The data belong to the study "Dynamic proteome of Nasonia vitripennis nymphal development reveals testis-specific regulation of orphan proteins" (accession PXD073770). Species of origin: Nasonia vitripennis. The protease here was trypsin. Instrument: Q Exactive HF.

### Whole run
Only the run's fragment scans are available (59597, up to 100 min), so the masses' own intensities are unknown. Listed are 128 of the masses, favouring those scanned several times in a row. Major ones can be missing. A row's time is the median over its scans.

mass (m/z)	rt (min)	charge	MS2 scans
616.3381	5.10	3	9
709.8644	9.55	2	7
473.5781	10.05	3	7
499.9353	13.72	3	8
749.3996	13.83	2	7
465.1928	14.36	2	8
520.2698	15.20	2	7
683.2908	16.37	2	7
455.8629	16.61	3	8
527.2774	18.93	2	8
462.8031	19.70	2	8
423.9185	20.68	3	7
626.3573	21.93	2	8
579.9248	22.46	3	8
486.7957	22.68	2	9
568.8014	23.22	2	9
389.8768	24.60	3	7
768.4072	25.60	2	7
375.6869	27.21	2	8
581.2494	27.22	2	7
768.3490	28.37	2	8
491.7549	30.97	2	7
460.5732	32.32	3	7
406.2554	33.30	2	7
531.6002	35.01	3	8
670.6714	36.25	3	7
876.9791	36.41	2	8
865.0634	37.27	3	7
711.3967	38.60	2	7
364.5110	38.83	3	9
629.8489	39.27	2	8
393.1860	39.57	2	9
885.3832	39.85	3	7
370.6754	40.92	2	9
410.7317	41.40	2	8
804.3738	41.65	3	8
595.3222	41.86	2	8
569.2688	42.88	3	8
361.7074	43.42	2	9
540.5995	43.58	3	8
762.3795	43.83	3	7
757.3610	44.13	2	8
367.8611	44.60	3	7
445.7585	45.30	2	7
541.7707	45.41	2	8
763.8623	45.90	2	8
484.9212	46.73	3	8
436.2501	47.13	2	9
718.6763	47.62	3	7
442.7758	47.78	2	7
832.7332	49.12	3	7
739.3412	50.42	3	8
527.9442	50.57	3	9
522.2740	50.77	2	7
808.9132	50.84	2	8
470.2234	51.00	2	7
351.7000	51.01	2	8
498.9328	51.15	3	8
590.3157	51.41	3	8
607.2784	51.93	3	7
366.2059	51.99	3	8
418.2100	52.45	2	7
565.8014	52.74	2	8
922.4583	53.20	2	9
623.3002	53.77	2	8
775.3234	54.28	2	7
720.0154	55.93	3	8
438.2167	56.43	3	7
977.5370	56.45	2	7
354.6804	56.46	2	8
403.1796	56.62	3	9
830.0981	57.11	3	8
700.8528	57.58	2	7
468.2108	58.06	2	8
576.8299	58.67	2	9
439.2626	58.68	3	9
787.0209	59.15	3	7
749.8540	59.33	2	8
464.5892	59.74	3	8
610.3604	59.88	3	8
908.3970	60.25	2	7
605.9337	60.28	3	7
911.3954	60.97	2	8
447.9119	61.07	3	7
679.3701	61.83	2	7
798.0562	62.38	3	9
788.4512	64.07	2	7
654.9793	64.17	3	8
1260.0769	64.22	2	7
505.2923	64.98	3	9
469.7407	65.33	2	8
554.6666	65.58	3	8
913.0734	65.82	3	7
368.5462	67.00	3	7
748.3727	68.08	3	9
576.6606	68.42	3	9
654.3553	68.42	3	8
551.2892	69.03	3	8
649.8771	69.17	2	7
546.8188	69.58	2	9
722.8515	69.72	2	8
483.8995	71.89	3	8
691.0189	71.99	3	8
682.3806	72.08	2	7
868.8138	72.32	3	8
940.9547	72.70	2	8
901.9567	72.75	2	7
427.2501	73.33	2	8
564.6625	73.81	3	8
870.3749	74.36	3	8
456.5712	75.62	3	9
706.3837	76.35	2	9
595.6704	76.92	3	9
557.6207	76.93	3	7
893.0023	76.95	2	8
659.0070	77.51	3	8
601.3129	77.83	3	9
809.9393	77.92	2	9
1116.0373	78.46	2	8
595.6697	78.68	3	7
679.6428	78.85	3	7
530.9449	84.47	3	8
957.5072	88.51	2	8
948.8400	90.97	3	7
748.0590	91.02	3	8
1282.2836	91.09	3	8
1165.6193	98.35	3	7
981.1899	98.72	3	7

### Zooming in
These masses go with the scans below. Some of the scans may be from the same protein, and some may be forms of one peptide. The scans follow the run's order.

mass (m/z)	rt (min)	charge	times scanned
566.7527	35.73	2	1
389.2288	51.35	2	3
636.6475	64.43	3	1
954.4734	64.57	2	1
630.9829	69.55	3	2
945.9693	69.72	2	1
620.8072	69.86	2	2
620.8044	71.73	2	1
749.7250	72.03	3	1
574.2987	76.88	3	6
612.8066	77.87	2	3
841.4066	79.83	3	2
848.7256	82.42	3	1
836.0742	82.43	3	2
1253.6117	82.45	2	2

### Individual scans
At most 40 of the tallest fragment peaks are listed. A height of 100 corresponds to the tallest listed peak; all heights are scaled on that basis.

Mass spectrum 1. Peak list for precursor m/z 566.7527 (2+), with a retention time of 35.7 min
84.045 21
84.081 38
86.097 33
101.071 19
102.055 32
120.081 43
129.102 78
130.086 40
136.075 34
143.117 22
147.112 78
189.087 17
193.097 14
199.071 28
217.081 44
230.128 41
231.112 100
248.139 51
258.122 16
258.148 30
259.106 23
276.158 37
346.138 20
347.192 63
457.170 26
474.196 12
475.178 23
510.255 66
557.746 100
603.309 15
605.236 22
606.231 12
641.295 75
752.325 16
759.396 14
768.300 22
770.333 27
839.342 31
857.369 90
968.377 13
What each peak is: 147.112 -> y1, 276.158 -> y2, 347.192 -> y3, 510.255 -> y4, 641.295 -> y5, 770.333 -> y6, 857.369 -> y7, 129.102 -> y1-H2O, 130.086 -> y1-NH3, 752.325 -> y6-H2O, 258.122 -> b2-H2O, 259.106 -> b2-NH3, 346.138 -> b3-NH3, 474.196 -> b4-H2O, 475.178 -> b4-NH3, 605.236 -> b5-H2O, 768.300 -> b6-H2O, 839.342 -> b7-H2O, 968.377 -> b8-H2O, 101.071 -> a1, 248.139 -> a2, 557.746 -> precursor-H2O 2+, 189.087 -> internal-SE-CO, 199.071 -> internal-SE-H2O, 217.081 -> internal-SE, 84.045 -> immonium E-H2O, 84.081 -> immonium K-NH3, 102.055 -> immonium E, 120.081 -> immonium F, 136.075 -> immonium Y
Best hit: QFSEMYAEK (confidence 99%)

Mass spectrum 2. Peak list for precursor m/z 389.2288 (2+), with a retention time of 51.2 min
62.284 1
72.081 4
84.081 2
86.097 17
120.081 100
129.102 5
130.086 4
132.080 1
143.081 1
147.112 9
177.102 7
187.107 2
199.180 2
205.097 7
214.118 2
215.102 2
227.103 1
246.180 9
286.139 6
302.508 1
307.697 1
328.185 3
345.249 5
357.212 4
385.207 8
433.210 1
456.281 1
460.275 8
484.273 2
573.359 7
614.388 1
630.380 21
What each peak is: 147.112 -> y1, 246.180 -> y2, 345.249 -> y3, 460.275 -> y4, 573.359 -> y5, 630.380 -> y6, 205.097 -> b2, 433.210 -> b4, 129.102 -> y1-H2O, 130.086 -> y1-NH3, 177.102 -> a2, 187.107 -> internal-DV-CO, 215.102 -> internal-DV, 286.139 -> internal-GID, 328.185 -> internal-IDV, 385.207 -> internal-GIDV, 72.081 -> immonium V, 84.081 -> immonium K-NH3, 86.097 -> immonium L/I, 120.081 -> immonium F
Best hit: FGIDVVK (confidence 99%)

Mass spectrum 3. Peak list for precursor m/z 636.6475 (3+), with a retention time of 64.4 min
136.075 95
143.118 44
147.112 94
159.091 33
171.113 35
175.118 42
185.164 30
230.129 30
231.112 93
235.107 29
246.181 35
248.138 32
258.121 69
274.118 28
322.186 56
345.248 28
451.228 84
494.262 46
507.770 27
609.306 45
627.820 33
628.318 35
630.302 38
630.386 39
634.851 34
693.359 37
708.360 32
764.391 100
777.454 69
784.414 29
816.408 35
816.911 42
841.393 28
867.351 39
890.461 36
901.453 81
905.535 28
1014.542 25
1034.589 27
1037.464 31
What each peak is: 147.112 -> y1, 246.181 -> y2, 345.248 -> y3, 630.386 -> y6, 777.454 -> y7, 905.535 -> y8, 1034.589 -> y9, 634.851 -> y11 2+, 708.360 -> y12 2+, 816.408 -> y14 2+, 258.121 -> b2-H2O, 248.138 -> a2, 630.302 -> precursor-H2O 3+, 136.075 -> immonium Y, 816.911 -> y14 2+ iso1
Best hit: QFSEM[Oxidation]YAEKFGIDVVK picked at isotope +1 (confidence 99%)

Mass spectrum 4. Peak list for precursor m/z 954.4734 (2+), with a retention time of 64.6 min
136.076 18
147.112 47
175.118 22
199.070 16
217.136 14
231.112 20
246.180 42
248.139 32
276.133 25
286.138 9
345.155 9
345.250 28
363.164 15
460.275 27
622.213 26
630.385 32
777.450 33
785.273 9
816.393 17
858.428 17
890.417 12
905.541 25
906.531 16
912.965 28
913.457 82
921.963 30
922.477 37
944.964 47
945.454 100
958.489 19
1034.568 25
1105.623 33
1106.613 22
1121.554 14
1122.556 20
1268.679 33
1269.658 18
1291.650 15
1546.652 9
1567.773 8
What each peak is: 147.112 -> y1, 246.180 -> y2, 345.250 -> y3, 460.275 -> y4, 630.385 -> y6, 777.450 -> y7, 905.541 -> y8, 1105.623 -> y10, 1268.679 -> y11, 816.393 -> y14 2+, 276.133 -> b2, 363.164 -> b3, 345.155 -> b3-H2O, 622.213 -> b5-NH3, 785.273 -> b6-NH3, 248.139 -> a2, 921.963 -> precursor-CH4SO 2+, 944.964 -> precursor-H2O 2+, 945.454 -> precursor-NH3 2+, 286.138 -> internal-GID, 136.076 -> immonium Y
Best hit: QFSEM[Oxidation]YAEKFGIDVVK picked at isotope +1 (confidence 99%)

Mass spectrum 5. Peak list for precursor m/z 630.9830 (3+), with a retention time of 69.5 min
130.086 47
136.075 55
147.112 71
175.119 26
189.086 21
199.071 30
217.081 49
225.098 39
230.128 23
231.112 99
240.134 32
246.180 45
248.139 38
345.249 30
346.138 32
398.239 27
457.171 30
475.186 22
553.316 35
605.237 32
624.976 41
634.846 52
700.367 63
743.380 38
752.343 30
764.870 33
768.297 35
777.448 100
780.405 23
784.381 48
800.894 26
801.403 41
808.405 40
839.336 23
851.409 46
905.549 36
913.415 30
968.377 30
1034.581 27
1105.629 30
Compared with scan 1, this peptide measures about 758.44 Da heavier. Shared peaks include that scan's y1. Moved by the same mass: scan 1's y2 to 1034.581 (y9 here), y3 to 1105.629 (y10 here).
What each peak is: 147.112 -> y1, 246.180 -> y2, 345.249 -> y3, 777.448 -> y7, 905.549 -> y8, 1034.581 -> y9, 1105.629 -> y10, 553.316 -> y10 2+, 634.846 -> y11 2+, 700.367 -> y12 2+, 808.405 -> y14 2+, 130.086 -> y1-NH3, 346.138 -> b3-NH3, 475.186 -> b4-NH3, 605.237 -> b5-H2O, 768.297 -> b6-H2O, 839.336 -> b7-H2O, 968.377 -> b8-H2O, 248.139 -> a2, 624.976 -> precursor-H2O 3+, 189.086 -> internal-SE-CO, 199.071 -> internal-SE-H2O, 217.081 -> internal-SE, 136.075 -> immonium Y
Best hit: QFSEMYAEKFGIDVVK (confidence 99%)

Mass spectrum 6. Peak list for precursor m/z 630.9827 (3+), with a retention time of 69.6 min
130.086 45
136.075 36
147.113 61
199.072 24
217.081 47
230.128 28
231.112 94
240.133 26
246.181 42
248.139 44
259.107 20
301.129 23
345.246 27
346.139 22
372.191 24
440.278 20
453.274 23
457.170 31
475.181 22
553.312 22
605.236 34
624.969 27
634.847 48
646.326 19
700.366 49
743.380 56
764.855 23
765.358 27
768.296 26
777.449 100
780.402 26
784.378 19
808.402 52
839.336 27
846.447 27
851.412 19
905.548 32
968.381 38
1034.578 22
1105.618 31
Same precursor as scan 5 and at about the same time. Recurring here: scan 5's y7, y8, y9, y10, y10 2+, y11 2+, y12 2+ and y14 2+.
What each peak is: 147.113 -> y1, 246.181 -> y2, 345.246 -> y3, 777.449 -> y7, 905.548 -> y8, 453.274 -> y8 2+, 1034.578 -> y9, 1105.618 -> y10, 553.312 -> y10 2+, 634.847 -> y11 2+, 700.366 -> y12 2+, 808.402 -> y14 2+, 130.086 -> y1-NH3, 259.107 -> b2-NH3, 346.139 -> b3-NH3, 475.181 -> b4-NH3, 605.236 -> b5-H2O, 768.296 -> b6-H2O, 839.336 -> b7-H2O, 968.381 -> b8-H2O, 248.139 -> a2, 624.969 -> precursor-H2O 3+, 199.072 -> internal-SE-H2O, 217.081 -> internal-SE, 136.075 -> immonium Y
Best hit: QFSEMYAEKFGIDVVK (confidence 99%)

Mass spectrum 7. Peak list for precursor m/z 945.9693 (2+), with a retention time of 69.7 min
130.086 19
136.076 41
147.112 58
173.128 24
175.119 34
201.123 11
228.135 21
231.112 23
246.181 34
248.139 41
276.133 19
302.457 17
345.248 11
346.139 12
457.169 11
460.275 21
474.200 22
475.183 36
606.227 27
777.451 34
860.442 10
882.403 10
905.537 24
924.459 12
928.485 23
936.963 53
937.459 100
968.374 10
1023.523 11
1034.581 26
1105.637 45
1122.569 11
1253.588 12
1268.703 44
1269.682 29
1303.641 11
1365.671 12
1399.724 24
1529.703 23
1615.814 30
The same neutral mass as scan 6, in a different charge state and at about the same time. The peaks in common include scan 6's y1, y2, y3, y7, y8, y9 and y10.
What each peak is: 147.112 -> y1, 246.181 -> y2, 345.248 -> y3, 460.275 -> y4, 777.451 -> y7, 905.537 -> y8, 1034.581 -> y9, 1105.637 -> y10, 1268.703 -> y11, 1399.724 -> y12, 1615.814 -> y14, 276.133 -> b2, 130.086 -> y1-NH3, 346.139 -> b3-NH3, 474.200 -> b4-H2O, 475.183 -> b4-NH3, 606.227 -> b5-NH3, 968.374 -> b8-H2O, 248.139 -> a2, 936.963 -> precursor-H2O 2+, 937.459 -> precursor-NH3 2+, 136.076 -> immonium Y
Best hit: QFSEMYAEKFGIDVVK (confidence 99%)

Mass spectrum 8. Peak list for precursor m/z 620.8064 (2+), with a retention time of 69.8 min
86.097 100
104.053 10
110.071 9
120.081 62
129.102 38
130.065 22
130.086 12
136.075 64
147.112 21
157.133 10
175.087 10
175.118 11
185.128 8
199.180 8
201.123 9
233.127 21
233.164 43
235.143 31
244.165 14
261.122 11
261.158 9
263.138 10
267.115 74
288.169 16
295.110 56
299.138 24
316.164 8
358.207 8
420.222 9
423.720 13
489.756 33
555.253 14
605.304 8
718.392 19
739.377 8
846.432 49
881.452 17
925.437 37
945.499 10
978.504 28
What each peak is: 147.112 -> y1, 244.165 -> y2, 358.207 -> y3, 739.377 -> y6, 925.437 -> y8, 316.164 -> b2, 129.102 -> y1-H2O, 130.086 -> y1-NH3, 555.253 -> y9-H2O 2+, 288.169 -> a2, 86.097 -> immonium L/I, 120.081 -> immonium F
Best hit: LW[Oxidation]GESFFNPK (confidence 75%); else MYVPESLWSK picked at isotope +1 (confidence 5%)
The evidence is split between these peptides.

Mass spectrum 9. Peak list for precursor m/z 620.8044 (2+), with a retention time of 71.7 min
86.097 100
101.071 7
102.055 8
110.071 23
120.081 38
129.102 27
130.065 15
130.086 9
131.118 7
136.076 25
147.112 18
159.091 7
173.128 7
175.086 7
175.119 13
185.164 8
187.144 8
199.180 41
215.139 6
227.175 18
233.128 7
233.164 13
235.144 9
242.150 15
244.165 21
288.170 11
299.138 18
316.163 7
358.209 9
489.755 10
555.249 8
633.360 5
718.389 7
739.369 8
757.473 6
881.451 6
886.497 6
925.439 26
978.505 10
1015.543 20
What each peak is: 147.112 -> y1, 244.165 -> y2, 358.209 -> y3, 739.369 -> y6, 925.439 -> y8, 316.163 -> b2, 129.102 -> y1-H2O, 130.086 -> y1-NH3, 555.249 -> y9-H2O 2+, 288.170 -> a2, 86.097 -> immonium L/I, 102.055 -> immonium E, 120.081 -> immonium F, 159.091 -> immonium W
Best hit: LW[Oxidation]GESFFNPK (confidence 75%)

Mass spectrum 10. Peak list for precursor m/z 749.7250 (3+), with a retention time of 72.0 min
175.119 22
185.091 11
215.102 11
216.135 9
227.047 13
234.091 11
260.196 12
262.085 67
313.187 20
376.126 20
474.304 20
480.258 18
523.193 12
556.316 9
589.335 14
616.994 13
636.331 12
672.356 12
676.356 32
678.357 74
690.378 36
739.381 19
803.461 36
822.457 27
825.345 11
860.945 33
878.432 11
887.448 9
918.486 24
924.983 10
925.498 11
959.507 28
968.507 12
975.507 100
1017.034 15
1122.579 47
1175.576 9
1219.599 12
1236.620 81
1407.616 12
What each peak is: 260.196 -> y2, 822.457 -> y7, 959.507 -> y8, 480.258 -> y8 2+, 739.381 -> y14 2+, 860.945 -> y17 2+, 924.983 -> y18 2+, 968.507 -> y19 2+, 1017.034 -> y20 2+, 678.357 -> y20 3+, 215.102 -> b2, 1175.576 -> b13, 313.187 -> internal-PSK
Best hit: VDPSKGSVGFGSGLHGWAFTLK (confidence 90%)
Likely co-fragmented peptide: TC[Carbamidomethyl]NFGDLTDSLVR, 2+, precursor 749.36. Ions: 175.119 -> y1, 262.085 -> b2, 376.126 -> b3, 474.304 -> y4, 523.193 -> b4, 690.378 -> y6, 803.461 -> y7, 918.486 -> y8, 975.507 -> y9, 1122.579 -> y10, 1236.620 -> y11

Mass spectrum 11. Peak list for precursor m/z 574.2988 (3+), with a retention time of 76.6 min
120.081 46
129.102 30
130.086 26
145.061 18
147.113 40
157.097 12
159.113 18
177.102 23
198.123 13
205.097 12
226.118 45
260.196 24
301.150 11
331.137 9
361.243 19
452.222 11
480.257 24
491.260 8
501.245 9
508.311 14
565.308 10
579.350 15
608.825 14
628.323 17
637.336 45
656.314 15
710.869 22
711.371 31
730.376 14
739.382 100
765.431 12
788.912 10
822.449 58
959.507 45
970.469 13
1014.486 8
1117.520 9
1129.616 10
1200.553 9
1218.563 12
Compared with scan 10, this peptide measures about 526.28 Da lighter. The peaks in common include scan 10's y2, y7, y8, y8 2+ and y14 2+.
What each peak is: 147.113 -> y1, 260.196 -> y2, 361.243 -> y3, 508.311 -> y4, 579.350 -> y5, 765.431 -> y6, 822.449 -> y7, 959.507 -> y8, 480.257 -> y8 2+, 1129.616 -> y10, 565.308 -> y10 2+, 608.825 -> y11 2+, 637.336 -> y12 2+, 710.869 -> y13 2+, 739.382 -> y14 2+, 788.912 -> y15 2+, 145.061 -> b2, 301.150 -> b4, 129.102 -> y1-H2O, 130.086 -> y1-NH3, 730.376 -> y14-H2O 2+, 226.118 -> b3-H2O, 157.097 -> internal-VG, 177.102 -> internal-GF-CO, 205.097 -> internal-GF, 120.081 -> immonium F, 711.371 -> y13 2+ iso1
Best hit: GSVGFGSGLHGWAFTLK (confidence 99%)

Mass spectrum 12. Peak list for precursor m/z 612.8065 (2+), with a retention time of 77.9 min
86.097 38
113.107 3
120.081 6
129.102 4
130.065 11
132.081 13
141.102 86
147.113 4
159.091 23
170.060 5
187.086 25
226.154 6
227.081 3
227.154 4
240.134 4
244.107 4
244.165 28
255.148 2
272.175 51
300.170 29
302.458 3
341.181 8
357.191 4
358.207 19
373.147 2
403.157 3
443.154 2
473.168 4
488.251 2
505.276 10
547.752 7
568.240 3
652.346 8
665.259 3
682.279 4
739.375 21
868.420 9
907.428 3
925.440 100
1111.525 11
What each peak is: 147.113 -> y1, 244.165 -> y2, 358.207 -> y3, 505.276 -> y4, 652.346 -> y5, 739.375 -> y6, 868.420 -> y7, 925.440 -> y8, 1111.525 -> y9, 300.170 -> b2, 357.191 -> b3, 129.102 -> y1-H2O, 226.154 -> y2-H2O, 341.181 -> y3-NH3, 488.251 -> y4-NH3, 907.428 -> y8-H2O, 547.752 -> y9-NH3 2+, 272.175 -> a2, 244.107 -> internal-WG, 373.147 -> internal-WGE, 86.097 -> immonium L/I, 120.081 -> immonium F, 159.091 -> immonium W
Best hit: LWGESFFNPK (confidence 99%)

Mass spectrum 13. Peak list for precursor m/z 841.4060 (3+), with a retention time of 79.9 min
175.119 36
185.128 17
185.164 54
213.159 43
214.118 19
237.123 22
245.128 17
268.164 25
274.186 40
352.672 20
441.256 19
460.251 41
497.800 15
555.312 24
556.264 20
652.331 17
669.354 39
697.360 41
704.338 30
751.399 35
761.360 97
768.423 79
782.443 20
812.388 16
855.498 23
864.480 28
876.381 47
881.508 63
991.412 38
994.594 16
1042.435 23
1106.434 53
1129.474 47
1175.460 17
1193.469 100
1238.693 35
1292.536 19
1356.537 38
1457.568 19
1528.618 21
What each peak is: 175.119 -> y1, 274.186 -> y2, 460.251 -> y4, 704.338 -> y6, 352.672 -> y6 2+, 761.360 -> y7, 876.381 -> y8, 991.412 -> y9, 1106.434 -> y10, 1193.469 -> y11, 1356.537 -> y12, 1457.568 -> y13, 1528.618 -> y14, 213.159 -> b2, 555.312 -> b5, 669.354 -> b6, 768.423 -> b7, 881.508 -> b8, 994.594 -> b9, 697.360 -> y7-CH4SO, 812.388 -> y8-CH4SO, 1042.435 -> y10-CH4SO, 1129.474 -> y11-CH4SO, 1175.460 -> y11-H2O, 1292.536 -> y12-CH4SO, 652.331 -> b6-NH3, 751.399 -> b7-NH3, 864.480 -> b8-NH3, 185.164 -> a2, 185.128 -> internal-IA, 214.118 -> internal-NV
Best hit: IVENVNVIIATYSDDDGPM[Oxidation]GEVR (confidence 99%)

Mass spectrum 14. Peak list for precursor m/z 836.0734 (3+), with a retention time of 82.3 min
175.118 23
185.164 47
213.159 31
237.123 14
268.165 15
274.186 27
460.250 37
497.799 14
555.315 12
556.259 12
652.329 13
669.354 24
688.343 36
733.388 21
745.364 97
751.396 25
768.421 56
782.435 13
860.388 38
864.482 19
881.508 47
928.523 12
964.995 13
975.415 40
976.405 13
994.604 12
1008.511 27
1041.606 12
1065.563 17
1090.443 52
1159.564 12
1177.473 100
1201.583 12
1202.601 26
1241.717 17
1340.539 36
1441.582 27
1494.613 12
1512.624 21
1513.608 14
Compared with scan 13, the neutral mass is about 16.00 Da lighter. The peaks in common include scan 13's b2, b5, b6, b7, b8, y1, y2 and y4. Shifted by that mass: that scan's y6 to 688.343, y7 to 745.364, y8 to 860.388, y9 to 975.415, y10 to 1090.443.
What each peak is: 175.118 -> y1, 274.186 -> y2, 460.250 -> y4, 688.343 -> y6, 745.364 -> y7, 860.388 -> y8, 975.415 -> y9, 1090.443 -> y10, 1177.473 -> y11, 1340.539 -> y12, 1441.582 -> y13, 1512.624 -> y14, 213.159 -> b2, 555.315 -> b5, 669.354 -> b6, 768.421 -> b7, 881.508 -> b8, 1494.613 -> y14-H2O, 652.329 -> b6-NH3, 751.396 -> b7-NH3, 864.482 -> b8-NH3, 185.164 -> a2
Best hit: IVENVNVIIATYSDDDGPMGEVR (confidence 99%)

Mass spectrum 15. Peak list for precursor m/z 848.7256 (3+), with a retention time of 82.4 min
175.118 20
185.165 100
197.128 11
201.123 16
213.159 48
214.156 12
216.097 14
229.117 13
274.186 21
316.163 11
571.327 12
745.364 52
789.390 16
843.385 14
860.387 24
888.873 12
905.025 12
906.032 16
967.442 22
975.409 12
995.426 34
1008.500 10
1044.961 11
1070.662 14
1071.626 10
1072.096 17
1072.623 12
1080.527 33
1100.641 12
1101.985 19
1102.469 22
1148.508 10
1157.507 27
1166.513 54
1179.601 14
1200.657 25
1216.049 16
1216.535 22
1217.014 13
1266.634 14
Compared with scan 14, this peptide measures about 37.96 Da heavier. Recurring here: scan 14's b2, y1, y2, y7, y8 and y9.
What each peak is: 175.118 -> y1, 274.186 -> y2, 745.364 -> y7, 860.387 -> y8, 975.409 -> y9, 888.873 -> y16 2+, 995.426 -> y18 2+, 1044.961 -> y19 2+, 1101.985 -> y20 2+, 1166.513 -> y21 2+, 1216.049 -> y22 2+, 213.159 -> b2, 1157.507 -> y21-H2O 2+, 185.165 -> a2, 201.123 -> internal-VE-CO, 229.117 -> internal-VE
Best hit: IVENVNVIIATYSDDDGPMGEVR, carrying a calcium ion in place of two protons (+37.947 Da) at an undetermined site (confidence 90%)

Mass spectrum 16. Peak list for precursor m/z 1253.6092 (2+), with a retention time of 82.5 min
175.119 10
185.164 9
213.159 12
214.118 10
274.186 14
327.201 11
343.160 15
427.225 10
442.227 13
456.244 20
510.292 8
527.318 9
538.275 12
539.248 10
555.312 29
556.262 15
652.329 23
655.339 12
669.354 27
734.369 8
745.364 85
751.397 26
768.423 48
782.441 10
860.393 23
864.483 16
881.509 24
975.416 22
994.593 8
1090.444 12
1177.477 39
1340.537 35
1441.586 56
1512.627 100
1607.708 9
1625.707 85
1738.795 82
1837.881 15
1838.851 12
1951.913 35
The same neutral mass as scan 14, in a different charge state and at about the same time. Shared peaks include that scan's y7, y8, y9, y10, y11, y12, y13 and y14.
What each peak is: 175.119 -> y1, 274.186 -> y2, 745.364 -> y7, 860.393 -> y8, 975.416 -> y9, 1090.444 -> y10, 1177.477 -> y11, 1340.537 -> y12, 1441.586 -> y13, 1512.627 -> y14, 1625.707 -> y15, 1738.795 -> y16, 1951.913 -> y18, 213.159 -> b2, 456.244 -> b4, 555.312 -> b5, 669.354 -> b6, 768.423 -> b7, 881.509 -> b8, 994.593 -> b9, 1607.708 -> y15-H2O, 652.329 -> b6-NH3, 751.397 -> b7-NH3, 864.483 -> b8-NH3, 185.164 -> a2, 527.318 -> a5, 214.118 -> internal-NV, 327.201 -> internal-NVI, 343.160 -> internal-VEN, 427.225 -> internal-NVNV, 442.227 -> internal-VENV
Best hit: IVENVNVIIATYSDDDGPMGEVR (confidence 99%)

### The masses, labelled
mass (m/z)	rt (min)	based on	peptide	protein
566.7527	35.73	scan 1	QFSEMYAEK	Tr-type G domain-containing protein (A0A7M7G7I0)
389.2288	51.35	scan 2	FGIDVVK	Tr-type G domain-containing protein (A0A7M7G7I0)
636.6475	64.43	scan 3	QFSEM[Oxidation]YAEKFGIDVVK picked at isotope +1	Tr-type G domain-containing protein (A0A7M7G7I0)
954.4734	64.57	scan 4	QFSEM[Oxidation]YAEKFGIDVVK picked at isotope +1	Tr-type G domain-containing protein (A0A7M7G7I0)
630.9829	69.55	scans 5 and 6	QFSEMYAEKFGIDVVK	Tr-type G domain-containing protein (A0A7M7G7I0)
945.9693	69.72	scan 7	QFSEMYAEKFGIDVVK	Tr-type G domain-containing protein (A0A7M7G7I0)
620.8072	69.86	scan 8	LW[Oxidation]GESFFNPK (uncertain)	Tr-type G domain-containing protein (A0A7M7G7I0), if the peptide is right
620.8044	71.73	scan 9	LW[Oxidation]GESFFNPK (uncertain)	Tr-type G domain-containing protein (A0A7M7G7I0), if the peptide is right
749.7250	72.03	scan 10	VDPSKGSVGFGSGLHGWAFTLK	Tr-type G domain-containing protein (A0A7M7G7I0)
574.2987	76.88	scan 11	GSVGFGSGLHGWAFTLK	Tr-type G domain-containing protein (A0A7M7G7I0)
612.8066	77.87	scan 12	LWGESFFNPK	Tr-type G domain-containing protein (A0A7M7G7I0)
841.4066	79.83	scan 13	IVENVNVIIATYSDDDGPM[Oxidation]GEVR	Tr-type G domain-containing protein (A0A7M7G7I0)
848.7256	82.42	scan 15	IVENVNVIIATYSDDDGPMGEVR plus a calcium ion in place of two protons (+37.947 Da), site not determined	Tr-type G domain-containing protein (A0A7M7G7I0)
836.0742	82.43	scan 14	IVENVNVIIATYSDDDGPMGEVR	Tr-type G domain-containing protein (A0A7M7G7I0)
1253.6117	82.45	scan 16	IVENVNVIIATYSDDDGPMGEVR	Tr-type G domain-containing protein (A0A7M7G7I0)

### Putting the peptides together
- Scans 1, 2, 3, 4, 5, 6, 7, 10, 11, 12, 13, 14, 15 and 16: 7 peptides of Tr-type G domain-containing protein (A0A7M7G7I0). These scans cover residues 185-245 and 250-259 of its 844 residues. Scans 8 and 9 may belong here too.